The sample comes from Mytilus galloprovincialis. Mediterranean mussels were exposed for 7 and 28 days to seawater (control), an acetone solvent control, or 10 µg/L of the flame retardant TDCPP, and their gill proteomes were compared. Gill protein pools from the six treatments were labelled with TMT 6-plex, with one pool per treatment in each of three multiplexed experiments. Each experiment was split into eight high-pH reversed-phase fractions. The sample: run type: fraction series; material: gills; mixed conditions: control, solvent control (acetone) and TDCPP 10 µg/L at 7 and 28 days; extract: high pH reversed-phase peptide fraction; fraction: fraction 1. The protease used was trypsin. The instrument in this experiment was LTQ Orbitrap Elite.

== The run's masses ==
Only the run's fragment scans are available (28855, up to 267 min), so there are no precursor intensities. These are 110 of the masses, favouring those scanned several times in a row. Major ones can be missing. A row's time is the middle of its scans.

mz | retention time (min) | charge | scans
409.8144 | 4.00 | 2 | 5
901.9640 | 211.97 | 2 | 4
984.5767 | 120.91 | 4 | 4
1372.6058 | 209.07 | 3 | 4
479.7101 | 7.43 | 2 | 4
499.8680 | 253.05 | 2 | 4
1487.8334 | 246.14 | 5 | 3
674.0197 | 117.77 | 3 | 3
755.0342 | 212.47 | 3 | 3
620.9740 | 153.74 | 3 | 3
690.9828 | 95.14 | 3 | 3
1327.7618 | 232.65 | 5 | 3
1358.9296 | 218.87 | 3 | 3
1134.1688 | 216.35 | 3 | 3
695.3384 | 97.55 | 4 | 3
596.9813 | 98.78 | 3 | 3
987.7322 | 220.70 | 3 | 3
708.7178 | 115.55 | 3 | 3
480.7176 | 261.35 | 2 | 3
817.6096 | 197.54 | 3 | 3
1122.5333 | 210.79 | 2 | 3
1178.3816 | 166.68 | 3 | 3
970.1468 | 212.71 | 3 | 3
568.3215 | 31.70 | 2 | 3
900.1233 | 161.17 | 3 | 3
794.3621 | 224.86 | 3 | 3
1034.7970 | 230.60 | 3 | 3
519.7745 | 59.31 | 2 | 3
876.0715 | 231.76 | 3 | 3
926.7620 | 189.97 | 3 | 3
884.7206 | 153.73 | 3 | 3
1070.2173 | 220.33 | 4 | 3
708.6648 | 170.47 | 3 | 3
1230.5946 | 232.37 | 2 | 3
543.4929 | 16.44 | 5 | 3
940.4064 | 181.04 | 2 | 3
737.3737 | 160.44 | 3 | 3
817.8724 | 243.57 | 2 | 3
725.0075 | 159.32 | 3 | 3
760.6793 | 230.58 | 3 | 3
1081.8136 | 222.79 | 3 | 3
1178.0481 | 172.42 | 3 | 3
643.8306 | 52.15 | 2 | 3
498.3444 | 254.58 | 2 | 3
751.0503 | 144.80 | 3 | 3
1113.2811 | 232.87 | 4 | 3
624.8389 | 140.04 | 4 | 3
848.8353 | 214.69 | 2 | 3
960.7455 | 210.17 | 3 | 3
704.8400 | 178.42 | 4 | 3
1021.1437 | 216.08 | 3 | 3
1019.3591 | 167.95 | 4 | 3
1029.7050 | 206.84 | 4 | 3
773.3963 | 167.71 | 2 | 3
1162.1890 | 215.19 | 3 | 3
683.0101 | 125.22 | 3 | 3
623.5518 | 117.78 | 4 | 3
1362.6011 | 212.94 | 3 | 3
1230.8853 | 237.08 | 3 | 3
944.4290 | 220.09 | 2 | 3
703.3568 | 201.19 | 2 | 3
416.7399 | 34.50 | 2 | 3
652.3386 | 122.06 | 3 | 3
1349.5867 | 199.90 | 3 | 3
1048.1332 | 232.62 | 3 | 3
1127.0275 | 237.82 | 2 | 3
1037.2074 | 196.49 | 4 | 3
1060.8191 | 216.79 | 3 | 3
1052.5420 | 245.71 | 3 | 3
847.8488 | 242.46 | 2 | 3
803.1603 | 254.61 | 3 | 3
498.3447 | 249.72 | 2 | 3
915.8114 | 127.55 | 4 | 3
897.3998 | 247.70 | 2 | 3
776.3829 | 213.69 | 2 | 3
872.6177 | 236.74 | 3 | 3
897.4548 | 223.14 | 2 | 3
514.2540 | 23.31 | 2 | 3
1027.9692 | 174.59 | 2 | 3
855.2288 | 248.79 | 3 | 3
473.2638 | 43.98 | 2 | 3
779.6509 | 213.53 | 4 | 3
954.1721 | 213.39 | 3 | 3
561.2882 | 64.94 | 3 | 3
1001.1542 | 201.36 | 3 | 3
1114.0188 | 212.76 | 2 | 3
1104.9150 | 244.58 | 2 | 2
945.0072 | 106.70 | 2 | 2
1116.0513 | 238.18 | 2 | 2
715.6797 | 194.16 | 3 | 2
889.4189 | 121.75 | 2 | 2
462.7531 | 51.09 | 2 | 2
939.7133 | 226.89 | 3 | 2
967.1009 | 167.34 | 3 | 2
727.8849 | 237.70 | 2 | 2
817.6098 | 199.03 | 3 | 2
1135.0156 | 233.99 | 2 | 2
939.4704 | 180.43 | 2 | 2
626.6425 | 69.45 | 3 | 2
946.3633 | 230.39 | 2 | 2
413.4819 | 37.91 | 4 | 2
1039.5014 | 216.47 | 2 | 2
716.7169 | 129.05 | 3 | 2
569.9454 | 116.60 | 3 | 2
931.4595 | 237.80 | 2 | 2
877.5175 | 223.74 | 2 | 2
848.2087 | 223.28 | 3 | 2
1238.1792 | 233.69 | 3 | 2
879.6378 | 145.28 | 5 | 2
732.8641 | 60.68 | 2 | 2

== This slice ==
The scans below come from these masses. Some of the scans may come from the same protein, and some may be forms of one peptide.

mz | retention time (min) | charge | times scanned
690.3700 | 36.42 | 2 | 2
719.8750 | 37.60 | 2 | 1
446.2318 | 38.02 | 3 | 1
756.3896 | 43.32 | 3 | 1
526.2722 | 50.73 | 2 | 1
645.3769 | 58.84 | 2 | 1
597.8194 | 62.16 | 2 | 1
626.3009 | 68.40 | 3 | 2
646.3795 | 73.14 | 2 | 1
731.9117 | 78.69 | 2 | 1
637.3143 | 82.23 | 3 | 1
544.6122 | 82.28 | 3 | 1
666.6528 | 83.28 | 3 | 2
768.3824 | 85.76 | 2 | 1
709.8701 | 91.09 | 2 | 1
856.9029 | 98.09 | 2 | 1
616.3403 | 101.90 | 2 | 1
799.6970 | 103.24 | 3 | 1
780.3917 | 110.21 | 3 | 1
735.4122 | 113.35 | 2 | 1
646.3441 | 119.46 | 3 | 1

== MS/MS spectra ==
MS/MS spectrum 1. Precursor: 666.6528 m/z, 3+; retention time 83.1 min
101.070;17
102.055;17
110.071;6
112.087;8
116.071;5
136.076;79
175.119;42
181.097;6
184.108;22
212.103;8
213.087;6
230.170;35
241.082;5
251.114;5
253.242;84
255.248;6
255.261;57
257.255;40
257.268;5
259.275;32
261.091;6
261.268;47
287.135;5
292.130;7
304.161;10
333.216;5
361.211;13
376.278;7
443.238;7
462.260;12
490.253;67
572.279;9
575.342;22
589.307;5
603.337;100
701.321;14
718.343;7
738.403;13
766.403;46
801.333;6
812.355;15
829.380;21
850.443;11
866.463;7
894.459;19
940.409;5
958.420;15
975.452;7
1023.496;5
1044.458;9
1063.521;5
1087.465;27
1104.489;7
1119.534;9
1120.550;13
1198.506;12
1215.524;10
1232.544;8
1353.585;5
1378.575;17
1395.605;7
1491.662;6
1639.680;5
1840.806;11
Sequence: (tmt)-MELYQEEQEERER (firm)
From: Meiosis-specific nuclear structural protein 1 (MGAL_10B002829, A0A8B6FQY4)
Ions assigned: 101.07 [imm(Q)]; 102.06 [imm(E)]; 112.09 [imm(R-NH3)]; 136.08 [imm(Y)]; 175.12 [y1]; 230.17 [intact tag]; 287.14 [y2-NH3]; 292.13 [internal YQ]; 304.16 [y2]; 333.22 [a1]; 361.21 [b1]; 443.24 [y3-NH3]; 462.26 [a2]; 490.25 [b2]; 572.28 [y4-NH3]; 575.34 [a3]; 589.31 [y4]; 603.34 [b3]; 701.32 [y5-NH3]; 718.34 [y5]; 738.40 [a4]; 766.40 [b4]; 829.38 [y6-NH3]; 866.46 [a5]; 894.46 [b5]; 958.42 [y7-NH3]; 975.45 [y7]; 1023.50 [b6]; 1087.47 [y8-NH3]; 1104.49 [y8]; 1215.52 [y9-NH3]; 1232.54 [y9]; 1378.58 [y10-NH3]; 1395.61 [y10]; 1491.66 [y11-NH3]

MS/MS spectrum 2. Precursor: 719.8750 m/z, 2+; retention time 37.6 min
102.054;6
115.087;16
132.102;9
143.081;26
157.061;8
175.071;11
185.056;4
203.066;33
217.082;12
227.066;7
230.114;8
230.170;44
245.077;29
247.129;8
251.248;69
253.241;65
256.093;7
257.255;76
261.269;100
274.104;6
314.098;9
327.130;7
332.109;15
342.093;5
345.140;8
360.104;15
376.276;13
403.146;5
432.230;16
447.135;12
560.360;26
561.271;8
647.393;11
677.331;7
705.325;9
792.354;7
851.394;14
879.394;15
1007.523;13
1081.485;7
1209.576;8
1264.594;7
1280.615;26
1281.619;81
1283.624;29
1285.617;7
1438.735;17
Sequence: (tmt)-SDEGSSSPSK(tmt) (good)
From: Lethal(2) giant larvae protein (MGAL_10B072131, A0A8B6C4P6)
Ions assigned: 102.05 [imm(E)]; 230.17 [intact tag]; 376.28 [y1]; 432.23 [b2]; 560.36 [y3]; 561.27 [b3]; 647.39 [y4]; 677.33 [a5]; 705.33 [b5]; 792.35 [b6]; 851.39 [a7]; 879.39 [b7]; 1007.52 [y8]; 1438.74 [precursor]

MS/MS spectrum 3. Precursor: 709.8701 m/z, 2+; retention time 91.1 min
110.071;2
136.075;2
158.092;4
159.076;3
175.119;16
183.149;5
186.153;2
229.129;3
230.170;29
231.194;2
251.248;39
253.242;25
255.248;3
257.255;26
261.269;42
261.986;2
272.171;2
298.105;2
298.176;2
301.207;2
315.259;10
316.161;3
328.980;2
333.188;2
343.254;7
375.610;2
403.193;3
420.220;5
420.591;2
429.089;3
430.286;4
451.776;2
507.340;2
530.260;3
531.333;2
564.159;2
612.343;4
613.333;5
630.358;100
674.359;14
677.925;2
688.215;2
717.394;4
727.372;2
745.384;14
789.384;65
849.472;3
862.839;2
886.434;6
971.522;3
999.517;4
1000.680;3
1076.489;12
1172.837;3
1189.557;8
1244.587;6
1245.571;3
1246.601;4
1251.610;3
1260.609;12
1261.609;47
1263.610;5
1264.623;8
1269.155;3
Sequence: (tmt)-ISEDDPISSAR (firm)
From: C2 domain-containing protein (MGAL_10B020793, A0A8B6DMF0)
Ions assigned: 158.09 [y1-NH3]; 159.08 [internal SA]; 175.12 [y1]; 229.13 [y2-NH3]; 230.17 [intact tag]; 298.18 [internal PIS]; 315.26 [a1]; 316.16 [y3-NH3]; 333.19 [y3]; 343.25 [b1]; 403.19 [y4-NH3]; 420.22 [y4]; 430.29 [b2]; 531.33 [a3]; 612.34 [y6-H2O]; 613.33 [y6-NH3]; 630.36 [y6]; 674.36 [b4]; 727.37 [y7-H2O]; 745.38 [y7]; 789.38 [b5]; 886.43 [b6]; 971.52 [a7]; 999.52 [b7]; 1076.49 [y10]

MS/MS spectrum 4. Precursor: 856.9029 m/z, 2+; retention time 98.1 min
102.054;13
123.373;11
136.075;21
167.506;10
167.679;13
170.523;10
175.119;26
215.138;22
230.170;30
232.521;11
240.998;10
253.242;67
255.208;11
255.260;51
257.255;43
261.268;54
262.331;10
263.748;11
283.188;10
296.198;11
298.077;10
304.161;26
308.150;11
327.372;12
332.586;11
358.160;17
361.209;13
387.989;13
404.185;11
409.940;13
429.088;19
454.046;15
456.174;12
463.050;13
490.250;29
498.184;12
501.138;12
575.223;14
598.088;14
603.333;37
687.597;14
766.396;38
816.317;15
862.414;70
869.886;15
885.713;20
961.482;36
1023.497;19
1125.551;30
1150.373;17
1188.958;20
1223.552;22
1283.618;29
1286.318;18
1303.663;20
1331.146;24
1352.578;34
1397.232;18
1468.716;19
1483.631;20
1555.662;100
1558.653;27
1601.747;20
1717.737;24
Relative to scan 1, this peptide measures about 285.15 Da lighter. Shared peaks include scan 1's b1, b2, b3, b4, b6, y1 and y2.
Sequence: (tmt)-MELYQEEQEER (firm)
From: Meiosis-specific nuclear structural protein 1 (MGAL_10B002829, A0A8B6FQY4)
Ions assigned: 102.05 [imm(E)]; 136.08 [imm(Y)]; 175.12 [y1]; 230.17 [intact tag]; 304.16 [y2]; 361.21 [b1]; 490.25 [b2]; 603.33 [b3]; 766.40 [b4]; 1023.50 [b6]; 1223.55 [y9]; 1352.58 [y10]

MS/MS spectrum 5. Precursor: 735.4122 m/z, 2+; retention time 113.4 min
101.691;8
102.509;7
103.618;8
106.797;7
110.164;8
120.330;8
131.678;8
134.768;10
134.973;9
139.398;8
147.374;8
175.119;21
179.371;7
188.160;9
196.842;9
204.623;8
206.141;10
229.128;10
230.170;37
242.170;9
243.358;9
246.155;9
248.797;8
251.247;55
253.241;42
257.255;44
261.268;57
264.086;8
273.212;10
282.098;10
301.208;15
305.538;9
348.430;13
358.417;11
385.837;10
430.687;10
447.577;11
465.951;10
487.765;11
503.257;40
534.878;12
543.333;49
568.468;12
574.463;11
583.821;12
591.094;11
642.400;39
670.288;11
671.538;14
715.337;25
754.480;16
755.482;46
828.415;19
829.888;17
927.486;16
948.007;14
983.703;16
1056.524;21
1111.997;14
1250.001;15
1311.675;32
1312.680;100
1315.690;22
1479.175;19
Sequence: (tmt)-ALEVLPDEQAR (firm)
From: Pre-mRNA-splicing factor SYF1 (MGAL_10B063059, A0A8B6FIC5)
Ions assigned: 175.12 [y1]; 229.13 [y2-NH3]; 230.17 [intact tag]; 246.16 [y2]; 273.21 [a1]; 301.21 [b1]; 503.26 [y4]; 543.33 [b3]; 642.40 [b4]; 715.34 [y6]; 755.48 [b5]; 828.42 [y7]; 927.49 [y8]; 1056.52 [y9]

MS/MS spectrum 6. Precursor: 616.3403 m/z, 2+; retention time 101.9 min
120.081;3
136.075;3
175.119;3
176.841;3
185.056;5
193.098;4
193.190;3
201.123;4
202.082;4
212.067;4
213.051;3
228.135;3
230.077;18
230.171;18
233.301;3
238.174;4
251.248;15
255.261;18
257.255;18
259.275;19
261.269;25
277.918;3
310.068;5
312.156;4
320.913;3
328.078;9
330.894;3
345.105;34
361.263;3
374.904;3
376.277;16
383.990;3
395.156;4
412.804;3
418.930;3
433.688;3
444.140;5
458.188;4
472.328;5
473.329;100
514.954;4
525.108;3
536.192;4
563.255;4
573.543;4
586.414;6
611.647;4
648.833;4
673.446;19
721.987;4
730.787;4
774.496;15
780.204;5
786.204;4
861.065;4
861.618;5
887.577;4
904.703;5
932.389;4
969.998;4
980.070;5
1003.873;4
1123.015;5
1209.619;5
Sequence: DNDLTSLPK(tmt) (firm)
From: Disease resistance R13L4/SHOC-2-like LRR domain-containing protein (MGAL_10B073319, A0A8B6FMJ2)
Ions assigned: 201.12 [internal SL]; 202.08 [a2]; 212.07 [b2-H2O]; 213.05 [b2-NH3]; 230.08 [b2]; 230.17 [intact tag]; 328.08 [b3-NH3]; 345.11 [b3]; 376.28 [y1]; 458.19 [b4]; 473.33 [y2]; 586.41 [y3]; 673.45 [y4]; 774.50 [y5]; 887.58 [y6]

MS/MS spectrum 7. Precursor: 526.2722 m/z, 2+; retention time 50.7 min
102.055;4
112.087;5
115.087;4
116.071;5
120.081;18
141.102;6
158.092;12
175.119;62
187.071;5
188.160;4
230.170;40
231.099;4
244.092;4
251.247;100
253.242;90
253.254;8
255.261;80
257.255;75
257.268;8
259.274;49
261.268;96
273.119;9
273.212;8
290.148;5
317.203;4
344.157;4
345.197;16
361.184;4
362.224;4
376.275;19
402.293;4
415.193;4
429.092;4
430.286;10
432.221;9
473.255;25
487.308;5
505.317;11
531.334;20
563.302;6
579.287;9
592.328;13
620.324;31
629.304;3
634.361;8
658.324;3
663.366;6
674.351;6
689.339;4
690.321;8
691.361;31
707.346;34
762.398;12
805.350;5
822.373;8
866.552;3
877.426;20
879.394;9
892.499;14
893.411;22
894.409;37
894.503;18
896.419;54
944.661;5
Sequence: (tmt)-DQFAADR (firm)
From: Meiosis-specific nuclear structural protein 1 (MGAL_10B002829, A0A8B6FQY4)
Ions assigned: 112.09 [imm(R-NH3)]; 120.08 [imm(F)]; 158.09 [y1-NH3]; 175.12 [y1]; 230.17 [intact tag]; 273.12 [y2-NH3]; 290.15 [y2]; 317.20 [a1]; 344.16 [y3-NH3]; 345.20 [b1]; 361.18 [y3]; 415.19 [y4-NH3]; 432.22 [y4]; 473.26 [b2]; 579.29 [y5]; 592.33 [a3]; 620.32 [b3]; 663.37 [a4]; 689.34 [y6-H2O]; 690.32 [y6-NH3]; 691.36 [b4]; 707.35 [y6]; 762.40 [b5]; 877.43 [b6]

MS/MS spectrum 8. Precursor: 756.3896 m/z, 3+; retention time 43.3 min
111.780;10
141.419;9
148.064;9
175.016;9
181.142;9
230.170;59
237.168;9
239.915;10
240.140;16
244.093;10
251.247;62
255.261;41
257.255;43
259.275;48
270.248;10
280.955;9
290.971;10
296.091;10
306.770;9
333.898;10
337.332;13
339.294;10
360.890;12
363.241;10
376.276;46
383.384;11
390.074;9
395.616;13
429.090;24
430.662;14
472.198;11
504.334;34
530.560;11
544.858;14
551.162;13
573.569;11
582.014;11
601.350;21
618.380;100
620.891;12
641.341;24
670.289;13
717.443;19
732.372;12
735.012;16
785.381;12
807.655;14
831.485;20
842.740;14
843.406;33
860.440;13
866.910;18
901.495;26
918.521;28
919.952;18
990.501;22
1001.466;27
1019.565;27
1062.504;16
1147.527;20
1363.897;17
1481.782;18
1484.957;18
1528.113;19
Sequence: QDGK(tmt)SDGTETTSNVNQK(tmt) (firm)
From: Prolyl endopeptidase (MGAL_10B066831, A0A8B6BMG3)
Ions assigned: 230.17 [intact tag]; 244.09 [b2]; 376.28 [y1]; 504.33 [y2]; 601.35 [y3-NH3]; 618.38 [y3]; 641.34 [b4-NH3]; 717.44 [y4]; 831.49 [y5]; 843.41 [b6-NH3]; 860.44 [b6]; 901.50 [y6-NH3]; 918.52 [y6]; 1001.47 [b8-NH3]; 1019.57 [y7]; 1147.53 [b9]

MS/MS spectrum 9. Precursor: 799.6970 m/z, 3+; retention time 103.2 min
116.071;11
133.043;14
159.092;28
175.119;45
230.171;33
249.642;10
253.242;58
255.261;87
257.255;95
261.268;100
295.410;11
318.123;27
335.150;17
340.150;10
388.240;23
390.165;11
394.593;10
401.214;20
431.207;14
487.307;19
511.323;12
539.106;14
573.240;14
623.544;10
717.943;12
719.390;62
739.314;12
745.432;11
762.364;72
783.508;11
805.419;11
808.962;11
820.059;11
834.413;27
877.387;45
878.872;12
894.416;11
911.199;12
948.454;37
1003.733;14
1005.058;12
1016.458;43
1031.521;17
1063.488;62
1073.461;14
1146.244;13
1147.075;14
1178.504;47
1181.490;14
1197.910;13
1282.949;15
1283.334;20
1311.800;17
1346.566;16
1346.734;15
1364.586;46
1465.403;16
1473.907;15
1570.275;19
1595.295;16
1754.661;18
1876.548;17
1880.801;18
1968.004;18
Sequence: (tmt)-GTVC(cam)DDRWDDNDATVIC(cam)R (firm)
From: Neurotrypsin (MGAL_10B004920, A0A8B6GBY5)
Ions assigned: 133.04 [imm(C(cam))]; 159.09 [imm(W)]; 175.12 [y1]; 230.17 [intact tag]; 318.12 [y2-NH3]; 335.15 [y2]; 388.24 [b2]; 431.21 [y3-NH3]; 487.31 [b3]; 573.24 [internal DDRW]; 719.39 [y6]; 762.36 [b5]; 834.41 [y7]; 877.39 [b6]; 948.45 [y8]; 1016.46 [b7-NH3]; 1063.49 [y9]; 1178.50 [y10]; 1346.57 [y11-H2O]; 1364.59 [y11]

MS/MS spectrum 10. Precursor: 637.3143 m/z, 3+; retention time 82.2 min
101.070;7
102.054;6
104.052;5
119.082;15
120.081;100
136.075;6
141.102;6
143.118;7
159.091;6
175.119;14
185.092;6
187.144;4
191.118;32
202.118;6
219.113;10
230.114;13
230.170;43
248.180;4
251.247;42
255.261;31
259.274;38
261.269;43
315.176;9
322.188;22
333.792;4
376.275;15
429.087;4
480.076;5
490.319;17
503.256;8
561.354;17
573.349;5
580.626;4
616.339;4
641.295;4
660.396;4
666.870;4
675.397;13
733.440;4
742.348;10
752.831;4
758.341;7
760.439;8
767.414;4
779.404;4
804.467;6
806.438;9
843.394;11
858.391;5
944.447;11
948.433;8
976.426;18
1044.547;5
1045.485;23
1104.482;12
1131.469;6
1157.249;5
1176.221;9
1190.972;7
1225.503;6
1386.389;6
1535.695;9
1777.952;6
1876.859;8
Sequence: FAEDDRIEQMNANK(tmt) (firm)
From: Meiosis-specific nuclear structural protein 1 (MGAL_10B002829, A0A8B6FQY4)
Ions assigned: 101.07 [imm(Q)]; 102.05 [imm(E)]; 104.05 [imm(M)]; 120.08 [imm(F)]; 191.12 [a2]; 219.11 [b2]; 230.17 [intact tag]; 376.28 [y1]; 490.32 [y2]; 561.35 [y3]; 666.87 [y9++]; 675.40 [y4]; 806.44 [y5]; 976.43 [b8]

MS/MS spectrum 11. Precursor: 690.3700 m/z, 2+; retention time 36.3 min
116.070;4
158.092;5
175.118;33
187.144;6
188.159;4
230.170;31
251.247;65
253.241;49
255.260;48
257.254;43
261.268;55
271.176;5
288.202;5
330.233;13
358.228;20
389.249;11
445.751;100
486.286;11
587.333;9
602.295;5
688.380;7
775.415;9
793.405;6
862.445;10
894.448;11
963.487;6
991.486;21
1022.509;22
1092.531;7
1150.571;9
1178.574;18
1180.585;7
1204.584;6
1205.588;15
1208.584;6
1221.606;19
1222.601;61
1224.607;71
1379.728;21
Sequence: (tmt)-QQTTSSETLR (firm)
From: FHA domain-containing protein (MGAL_10B009428, A0A8B6FS94)
Ions assigned: 158.09 [y1-NH3]; 175.12 [y1]; 230.17 [intact tag]; 271.18 [y2-NH3]; 288.20 [y2]; 330.23 [a1]; 358.23 [b1]; 389.25 [y3]; 486.29 [b2]; 587.33 [b3]; 688.38 [b4]; 775.42 [b5]; 793.41 [y7]; 862.45 [b6]; 894.45 [y8]; 963.49 [a7]; 991.49 [b7]; 1022.51 [y9]; 1092.53 [b8]; 1379.73 [precursor]

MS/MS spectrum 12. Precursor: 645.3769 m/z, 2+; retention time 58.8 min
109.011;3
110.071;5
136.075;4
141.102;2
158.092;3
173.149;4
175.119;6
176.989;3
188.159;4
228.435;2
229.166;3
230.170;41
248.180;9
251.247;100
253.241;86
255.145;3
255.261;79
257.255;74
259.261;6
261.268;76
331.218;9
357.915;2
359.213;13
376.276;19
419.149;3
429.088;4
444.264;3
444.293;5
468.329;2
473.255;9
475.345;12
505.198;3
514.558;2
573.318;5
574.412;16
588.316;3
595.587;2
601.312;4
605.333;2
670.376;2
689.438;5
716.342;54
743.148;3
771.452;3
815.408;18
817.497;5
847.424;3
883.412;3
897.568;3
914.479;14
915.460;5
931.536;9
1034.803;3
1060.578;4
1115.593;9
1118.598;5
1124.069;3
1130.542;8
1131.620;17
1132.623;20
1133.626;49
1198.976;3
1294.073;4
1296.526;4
Sequence: (tmt)-ENQDVVK(tmt) (firm)
From: Cilia- and flagella-associated protein 58 central coiled coil domain-containing protein (MGAL_10B051439, A0A8B6DNA9)
Ions assigned: 230.17 [intact tag]; 331.22 [a1]; 359.21 [b1]; 376.28 [y1]; 473.26 [b2]; 475.35 [y2]; 573.32 [a3]; 574.41 [y3]; 601.31 [b3]; 689.44 [y4]; 716.34 [b4]; 815.41 [b5]; 817.50 [y5]; 914.48 [b6]; 931.54 [y6]

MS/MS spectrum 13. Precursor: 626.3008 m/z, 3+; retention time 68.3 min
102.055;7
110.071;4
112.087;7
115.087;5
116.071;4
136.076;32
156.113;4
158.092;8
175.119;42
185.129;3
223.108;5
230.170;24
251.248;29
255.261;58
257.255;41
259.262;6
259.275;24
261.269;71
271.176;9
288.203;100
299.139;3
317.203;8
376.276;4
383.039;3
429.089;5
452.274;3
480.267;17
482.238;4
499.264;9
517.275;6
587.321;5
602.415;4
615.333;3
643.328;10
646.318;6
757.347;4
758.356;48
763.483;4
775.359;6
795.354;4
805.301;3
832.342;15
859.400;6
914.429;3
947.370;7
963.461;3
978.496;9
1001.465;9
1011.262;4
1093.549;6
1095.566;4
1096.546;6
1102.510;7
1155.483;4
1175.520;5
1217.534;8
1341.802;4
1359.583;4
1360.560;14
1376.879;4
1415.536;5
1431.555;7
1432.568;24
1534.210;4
Sequence: (tmt)-SYYDTSREENDIR (firm)
From: Uncharacterized protein (MGAL_10B029061, A0A8B6CEW4)
Ions assigned: 102.06 [imm(E)]; 112.09 [imm(R-NH3)]; 136.08 [imm(Y)]; 158.09 [y1-NH3]; 175.12 [y1]; 230.17 [intact tag]; 271.18 [y2-NH3]; 288.20 [y2]; 317.20 [b1]; 452.27 [a2]; 480.27 [b2]; 499.26 [y4-H2O]; 517.28 [y4]; 615.33 [a3]; 643.33 [b3]; 646.32 [y5]; 757.35 [y6-H2O]; 758.36 [b4]; 775.36 [y6]; 795.35 [b11++]; 859.40 [b5]; 914.43 [y7-NH3]; 1001.47 [y8-NH3]; 1102.51 [y9-NH3]; 1217.53 [y10-NH3]

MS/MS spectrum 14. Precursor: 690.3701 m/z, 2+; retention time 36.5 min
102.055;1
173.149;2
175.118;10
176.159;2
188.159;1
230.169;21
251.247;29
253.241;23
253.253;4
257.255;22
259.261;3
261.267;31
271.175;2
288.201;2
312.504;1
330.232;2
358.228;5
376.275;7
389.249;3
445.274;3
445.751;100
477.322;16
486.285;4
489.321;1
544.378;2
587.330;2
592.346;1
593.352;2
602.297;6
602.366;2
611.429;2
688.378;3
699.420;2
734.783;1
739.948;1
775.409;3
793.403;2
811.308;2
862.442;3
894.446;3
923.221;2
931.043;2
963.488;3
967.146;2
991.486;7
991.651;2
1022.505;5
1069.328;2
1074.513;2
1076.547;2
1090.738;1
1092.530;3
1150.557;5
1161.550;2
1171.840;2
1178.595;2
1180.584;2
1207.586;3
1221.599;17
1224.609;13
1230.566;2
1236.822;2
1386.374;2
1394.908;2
Same precursor as scan 11 and at about the same time. The peaks in common include that scan's b7, b8, y1, y2, y3, y7, y8 and y9.
Sequence: (tmt)-QQTTSSETLR (good)
From: FHA domain-containing protein (MGAL_10B009428, A0A8B6FS94)
Ions assigned: 102.06 [imm(E)]; 175.12 [y1]; 230.17 [intact tag]; 271.18 [y2-NH3]; 288.20 [y2]; 330.23 [a1]; 358.23 [b1]; 389.25 [y3]; 486.29 [b2]; 587.33 [b3]; 688.38 [b4]; 775.41 [b5]; 793.40 [y7]; 862.44 [b6]; 894.45 [y8]; 963.49 [a7]; 991.49 [b7]; 1022.51 [y9]; 1074.51 [b8-H2O]; 1092.53 [b8]

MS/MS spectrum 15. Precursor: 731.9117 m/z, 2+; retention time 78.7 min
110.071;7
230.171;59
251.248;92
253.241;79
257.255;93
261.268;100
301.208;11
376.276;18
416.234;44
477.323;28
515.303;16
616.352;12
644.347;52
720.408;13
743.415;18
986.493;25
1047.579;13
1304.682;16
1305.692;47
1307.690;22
Sequence: (tmt)-ADVEVQDTK(tmt) (firm)
From: Blast:Caspase-8 (MGAL_10B094505, A0A8B6F139)
Ions assigned: 230.17 [intact tag]; 301.21 [b1]; 376.28 [y1]; 416.23 [b2]; 477.32 [y2]; 515.30 [b3]; 616.35 [a4]; 644.35 [b4]; 720.41 [y4]; 743.42 [b5]; 986.49 [b7]; 1047.58 [y7]

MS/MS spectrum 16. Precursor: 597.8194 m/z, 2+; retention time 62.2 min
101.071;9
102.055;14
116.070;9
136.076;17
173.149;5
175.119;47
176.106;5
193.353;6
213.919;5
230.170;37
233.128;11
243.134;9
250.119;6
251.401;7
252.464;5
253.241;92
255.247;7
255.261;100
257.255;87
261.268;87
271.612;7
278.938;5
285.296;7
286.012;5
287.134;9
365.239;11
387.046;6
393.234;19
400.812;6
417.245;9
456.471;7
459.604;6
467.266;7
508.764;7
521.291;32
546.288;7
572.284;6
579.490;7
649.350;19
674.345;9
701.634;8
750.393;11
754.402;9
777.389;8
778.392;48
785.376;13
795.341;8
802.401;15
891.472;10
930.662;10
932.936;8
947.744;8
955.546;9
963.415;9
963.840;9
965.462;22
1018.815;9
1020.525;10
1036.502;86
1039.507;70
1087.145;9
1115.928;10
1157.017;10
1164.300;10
Sequence: (tmt)-YQQELER (firm)
From: Meiosis-specific nuclear structural protein 1 (MGAL_10B002829, A0A8B6FQY4)
Ions assigned: 101.07 [imm(Q)]; 102.06 [imm(E)]; 136.08 [imm(Y)]; 175.12 [y1]; 230.17 [intact tag]; 287.13 [y2-NH3]; 365.24 [a1]; 393.23 [b1]; 417.25 [y3]; 521.29 [b2]; 546.29 [y4]; 649.35 [b3]; 674.35 [y5]; 750.39 [a4]; 778.39 [b4]; 785.38 [y6-NH3]; 802.40 [y6]; 891.47 [b5]; 1020.53 [b6]

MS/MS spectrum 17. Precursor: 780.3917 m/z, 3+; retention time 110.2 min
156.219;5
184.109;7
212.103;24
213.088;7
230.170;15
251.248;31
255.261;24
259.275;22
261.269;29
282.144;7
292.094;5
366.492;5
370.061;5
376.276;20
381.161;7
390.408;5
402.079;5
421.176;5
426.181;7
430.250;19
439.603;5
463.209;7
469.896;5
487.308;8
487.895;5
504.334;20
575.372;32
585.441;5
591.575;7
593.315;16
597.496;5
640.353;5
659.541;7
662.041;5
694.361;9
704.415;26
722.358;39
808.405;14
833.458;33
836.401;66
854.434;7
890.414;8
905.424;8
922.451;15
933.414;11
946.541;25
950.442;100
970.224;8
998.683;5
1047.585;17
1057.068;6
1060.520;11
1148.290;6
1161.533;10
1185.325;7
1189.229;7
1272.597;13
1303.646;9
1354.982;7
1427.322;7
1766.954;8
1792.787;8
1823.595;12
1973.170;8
Sequence: (tmt)-EAYENNPNMTLEEAQK(tmt) (firm)
From: Proteasome subunit beta (MGAL_10B037470, A0A8B6BMX1)
Ions assigned: 184.11 [internal NP-CO]; 212.10 [internal NP]; 230.17 [intact tag]; 376.28 [y1]; 430.25 [b2]; 487.31 [y2-NH3]; 504.33 [y2]; 575.37 [y3]; 593.32 [b3]; 694.36 [a4]; 704.42 [y4]; 722.36 [b4]; 808.41 [a5]; 833.46 [y5]; 836.40 [b5]; 922.45 [a6]; 933.41 [b6-NH3]; 946.54 [y6]; 950.44 [b6]; 1047.59 [y7]; 1161.53 [b8]

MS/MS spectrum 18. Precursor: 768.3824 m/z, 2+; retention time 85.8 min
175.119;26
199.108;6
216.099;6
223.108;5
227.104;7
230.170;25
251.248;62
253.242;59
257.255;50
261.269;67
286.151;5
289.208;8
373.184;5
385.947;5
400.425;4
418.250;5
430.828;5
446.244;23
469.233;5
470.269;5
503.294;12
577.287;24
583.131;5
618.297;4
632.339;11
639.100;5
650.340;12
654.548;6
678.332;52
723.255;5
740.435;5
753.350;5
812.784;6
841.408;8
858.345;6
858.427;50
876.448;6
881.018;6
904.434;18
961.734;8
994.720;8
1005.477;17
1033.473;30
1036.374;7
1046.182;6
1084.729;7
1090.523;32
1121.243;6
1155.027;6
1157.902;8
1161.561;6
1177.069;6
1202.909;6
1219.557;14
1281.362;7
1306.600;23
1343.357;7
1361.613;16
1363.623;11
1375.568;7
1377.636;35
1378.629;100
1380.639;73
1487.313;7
Sequence: (tmt)-SEMTPEELSQR (firm)
From: Small nuclear ribonucleoprotein Sm D2 (MGAL_10B054381, A0A8B6F648)
Ions assigned: 175.12 [y1]; 230.17 [intact tag]; 286.15 [y2-NH3]; 289.21 [a1]; 373.18 [y3-NH3]; 418.25 [a2]; 446.24 [b2]; 469.23 [internal PEEL]; 503.29 [y4]; 577.29 [b3]; 632.34 [y5]; 650.34 [a4]; 678.33 [b4]; 841.41 [y7-NH3]; 858.43 [y7]; 904.43 [b6]; 1005.48 [a7]; 1033.47 [b7]; 1090.52 [y9]; 1219.56 [y10]

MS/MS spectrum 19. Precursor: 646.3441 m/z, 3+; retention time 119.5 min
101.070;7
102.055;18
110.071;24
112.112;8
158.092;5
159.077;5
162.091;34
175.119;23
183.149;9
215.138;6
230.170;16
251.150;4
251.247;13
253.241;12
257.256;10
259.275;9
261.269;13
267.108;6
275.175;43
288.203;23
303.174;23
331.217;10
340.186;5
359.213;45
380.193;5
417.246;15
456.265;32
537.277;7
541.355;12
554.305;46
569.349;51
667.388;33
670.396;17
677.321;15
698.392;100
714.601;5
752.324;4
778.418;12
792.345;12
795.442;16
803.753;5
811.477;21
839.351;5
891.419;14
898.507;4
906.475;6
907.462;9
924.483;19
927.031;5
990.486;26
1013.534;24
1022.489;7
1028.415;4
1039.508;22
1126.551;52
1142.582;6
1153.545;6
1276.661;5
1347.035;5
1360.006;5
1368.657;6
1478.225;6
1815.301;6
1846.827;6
Sequence: (tmt)-EPIELSDEQLHELR (firm)
From: Carbonic anhydrase (MGAL_10B056344, A0A8B6EJ38)
Ions assigned: 101.07 [imm(Q)]; 102.06 [imm(E)]; 110.07 [imm(H)]; 158.09 [y1-NH3]; 175.12 [y1]; 230.17 [intact tag]; 251.15 [internal LH]; 267.11 [internal HE]; 288.20 [y2]; 331.22 [a1]; 340.19 [internal PIE]; 359.21 [b1]; 380.19 [internal LHE]; 417.25 [y3]; 456.27 [b2]; 537.28 [y4-NH3]; 541.36 [a3]; 554.31 [y4]; 569.35 [b3]; 667.39 [y5]; 670.40 [a4]; 698.39 [b4]; 778.42 [y6-NH3]; 795.44 [y6]; 811.48 [b5]; 898.51 [b6]; 906.48 [y7-H2O]; 907.46 [y7-NH3]; 924.48 [y7]; 1013.53 [b7]; 1022.49 [y8-NH3]; 1039.51 [y8]; 1126.55 [y9]; 1142.58 [b8]

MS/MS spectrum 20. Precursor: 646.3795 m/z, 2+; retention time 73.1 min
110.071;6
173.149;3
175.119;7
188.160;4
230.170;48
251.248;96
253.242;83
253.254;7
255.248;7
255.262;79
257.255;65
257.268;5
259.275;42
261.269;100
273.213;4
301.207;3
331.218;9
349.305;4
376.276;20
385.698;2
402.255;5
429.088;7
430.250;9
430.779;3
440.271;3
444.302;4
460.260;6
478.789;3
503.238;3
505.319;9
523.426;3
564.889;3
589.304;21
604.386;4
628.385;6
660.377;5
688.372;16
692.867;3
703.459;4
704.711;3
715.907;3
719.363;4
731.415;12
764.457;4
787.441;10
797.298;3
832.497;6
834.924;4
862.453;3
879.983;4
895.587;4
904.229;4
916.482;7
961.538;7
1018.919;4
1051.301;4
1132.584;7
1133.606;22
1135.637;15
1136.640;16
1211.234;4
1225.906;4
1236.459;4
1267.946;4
Sequence: (tmt)-TEEVVEK(tmt) (good)
From: Cilia- and flagella-associated protein 58 central coiled coil domain-containing protein (MGAL_10B051439, A0A8B6DNA9)
Ions assigned: 230.17 [intact tag]; 331.22 [b1]; 376.28 [y1]; 460.26 [b2]; 505.32 [y2]; 589.30 [b3]; 604.39 [y3]; 660.38 [a4]; 688.37 [b4]; 703.46 [y4]; 787.44 [b5]; 832.50 [y5]; 916.48 [b6]; 961.54 [y6]

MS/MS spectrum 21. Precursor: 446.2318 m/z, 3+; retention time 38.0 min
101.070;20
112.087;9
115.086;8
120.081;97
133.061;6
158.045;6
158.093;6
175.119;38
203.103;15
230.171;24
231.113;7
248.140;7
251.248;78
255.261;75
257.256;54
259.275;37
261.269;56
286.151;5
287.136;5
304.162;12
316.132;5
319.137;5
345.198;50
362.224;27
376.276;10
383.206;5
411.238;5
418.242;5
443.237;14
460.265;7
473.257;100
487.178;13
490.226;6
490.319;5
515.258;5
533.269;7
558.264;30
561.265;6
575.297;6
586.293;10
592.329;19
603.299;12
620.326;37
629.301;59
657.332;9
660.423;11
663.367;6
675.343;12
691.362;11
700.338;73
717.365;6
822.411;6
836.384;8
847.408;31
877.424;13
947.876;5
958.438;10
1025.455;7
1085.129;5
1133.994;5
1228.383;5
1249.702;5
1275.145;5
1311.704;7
Relative to scan 7, the neutral mass is about 285.14 Da heavier. The peaks in common include that scan's b1, b2, b3, b4, b6 and y1. Moved by the same mass: scan 7's y4 to 717.37 (y6 here).
Sequence: (tmt)-DQFAADRER (firm)
From: Meiosis-specific nuclear structural protein 1 (MGAL_10B002829, A0A8B6FQY4)
Ions assigned: 101.07 [imm(Q)]; 112.09 [imm(R-NH3)]; 120.08 [imm(F)]; 158.09 [y1-NH3]; 175.12 [y1]; 230.17 [intact tag]; 286.15 [y2-H2O]; 287.14 [y2-NH3]; 304.16 [y2]; 345.20 [b1]; 443.24 [y3-NH3]; 460.27 [y3]; 473.26 [b2]; 558.26 [y4-NH3]; 592.33 [a3]; 603.30 [b3-NH3]; 620.33 [b3]; 629.30 [y5-NH3]; 663.37 [a4]; 691.36 [b4]; 700.34 [y6-NH3]; 717.37 [y6]; 847.41 [y7-NH3]; 877.42 [b6]

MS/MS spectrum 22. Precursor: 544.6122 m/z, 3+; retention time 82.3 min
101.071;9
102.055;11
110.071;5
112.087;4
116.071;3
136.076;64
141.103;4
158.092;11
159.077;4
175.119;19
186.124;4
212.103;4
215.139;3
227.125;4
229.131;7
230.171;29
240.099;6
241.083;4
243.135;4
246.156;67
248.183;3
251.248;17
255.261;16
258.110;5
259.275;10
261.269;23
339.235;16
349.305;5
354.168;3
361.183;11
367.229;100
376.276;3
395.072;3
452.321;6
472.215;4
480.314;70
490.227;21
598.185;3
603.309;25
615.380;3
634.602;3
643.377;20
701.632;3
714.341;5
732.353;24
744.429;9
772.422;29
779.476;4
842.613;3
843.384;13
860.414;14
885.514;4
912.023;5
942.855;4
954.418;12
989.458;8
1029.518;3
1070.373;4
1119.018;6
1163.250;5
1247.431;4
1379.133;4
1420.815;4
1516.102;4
Sequence: (tmt)-HLYEQELEDAR (firm)
From: Lamin B (MGAL_10B030651, A0A8B6EC67)
Ions assigned: 101.07 [imm(Q)]; 102.06 [imm(E)]; 110.07 [imm(H)]; 112.09 [imm(R-NH3)]; 136.08 [imm(Y)]; 158.09 [y1-NH3]; 175.12 [y1]; 215.14 [internal EL-CO]; 229.13 [y2-NH3]; 230.17 [intact tag]; 240.10 [internal EQ-H2O]; 243.14 [internal EL]; 246.16 [y2]; 258.11 [internal EQ]; 339.24 [a1]; 361.18 [y3]; 367.23 [b1]; 452.32 [a2]; 472.22 [y4-H2O]; 480.31 [b2]; 490.23 [y4]; 603.31 [y5]; 615.38 [a3]; 643.38 [b3]; 714.34 [y6-H2O]; 732.35 [y6]; 744.43 [a4]; 772.42 [b4]; 843.38 [y7-NH3]; 860.41 [y7]; 989.46 [y8]; 1029.52 [b6]

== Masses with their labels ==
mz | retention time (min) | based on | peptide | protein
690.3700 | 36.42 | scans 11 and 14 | (tmt)-QQTTSSETLR | FHA domain-containing protein (A0A8B6FS94)
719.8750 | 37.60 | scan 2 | (tmt)-SDEGSSSPSK(tmt) | Lethal(2) giant larvae protein (A0A8B6C4P6)
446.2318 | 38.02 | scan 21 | (tmt)-DQFAADRER | Meiosis-specific nuclear structural protein 1 (A0A8B6FQY4)
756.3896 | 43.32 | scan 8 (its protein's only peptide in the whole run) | QDGK(tmt)SDGTETTSNVNQK(tmt) | Prolyl endopeptidase (A0A8B6BMG3) (rests on one peptide)
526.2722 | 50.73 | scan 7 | (tmt)-DQFAADR | Meiosis-specific nuclear structural protein 1 (A0A8B6FQY4)
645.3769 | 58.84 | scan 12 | (tmt)-ENQDVVK(tmt) | Cilia- and flagella-associated protein 58 central coiled coil domain-containing protein (A0A8B6DNA9)
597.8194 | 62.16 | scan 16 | (tmt)-YQQELER | Meiosis-specific nuclear structural protein 1 (A0A8B6FQY4)
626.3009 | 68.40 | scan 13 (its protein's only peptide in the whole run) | (tmt)-SYYDTSREENDIR | Uncharacterized protein (A0A8B6CEW4) (rests on one peptide)
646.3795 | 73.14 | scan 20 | (tmt)-TEEVVEK(tmt) | Cilia- and flagella-associated protein 58 central coiled coil domain-containing protein (A0A8B6DNA9)
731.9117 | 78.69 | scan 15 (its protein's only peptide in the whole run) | (tmt)-ADVEVQDTK(tmt) | Blast:Caspase-8 (A0A8B6F139) (rests on one peptide)
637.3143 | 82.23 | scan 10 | FAEDDRIEQMNANK(tmt) | Meiosis-specific nuclear structural protein 1 (A0A8B6FQY4)
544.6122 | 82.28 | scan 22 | (tmt)-HLYEQELEDAR | Lamin B (A0A8B6EC67)
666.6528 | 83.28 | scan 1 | (tmt)-MELYQEEQEERER | Meiosis-specific nuclear structural protein 1 (A0A8B6FQY4)
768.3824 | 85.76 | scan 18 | (tmt)-SEMTPEELSQR | Small nuclear ribonucleoprotein Sm D2 (A0A8B6F648)
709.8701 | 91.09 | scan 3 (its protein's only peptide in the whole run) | (tmt)-ISEDDPISSAR | C2 domain-containing protein (A0A8B6DMF0) (rests on one peptide)
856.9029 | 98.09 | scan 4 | (tmt)-MELYQEEQEER | Meiosis-specific nuclear structural protein 1 (A0A8B6FQY4)
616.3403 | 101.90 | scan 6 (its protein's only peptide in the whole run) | DNDLTSLPK(tmt) | Disease resistance R13L4/SHOC-2-like LRR domain-containing protein (A0A8B6FMJ2) (rests on one peptide)
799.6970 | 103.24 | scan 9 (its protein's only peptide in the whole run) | (tmt)-GTVC(cam)DDRWDDNDATVIC(cam)R | Neurotrypsin (A0A8B6GBY5) (rests on one peptide)
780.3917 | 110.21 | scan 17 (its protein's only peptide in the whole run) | (tmt)-EAYENNPNMTLEEAQK(tmt) | Proteasome subunit beta (A0A8B6BMX1) (rests on one peptide)
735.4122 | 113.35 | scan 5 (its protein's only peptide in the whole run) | (tmt)-ALEVLPDEQAR | Pre-mRNA-splicing factor SYF1 (A0A8B6FIC5) (rests on one peptide)
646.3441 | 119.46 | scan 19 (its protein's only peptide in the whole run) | (tmt)-EPIELSDEQLHELR | Carbonic anhydrase (A0A8B6EJ38) (rests on one peptide)

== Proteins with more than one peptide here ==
- Scans 1, 4, 7, 10, 16 and 21: 6 peptides of Meiosis-specific nuclear structural protein 1 (MGAL_10B002829, A0A8B6FQY4). These scans cover residues 185-191, 356-368, 418-431 and 452-460 of its 537 residues.
- Scans 12 and 20: 2 peptides of Cilia- and flagella-associated protein 58 central coiled coil domain-containing protein (MGAL_10B051439, A0A8B6DNA9). These scans cover residues 379-385 and 742-748 of its 876 residues.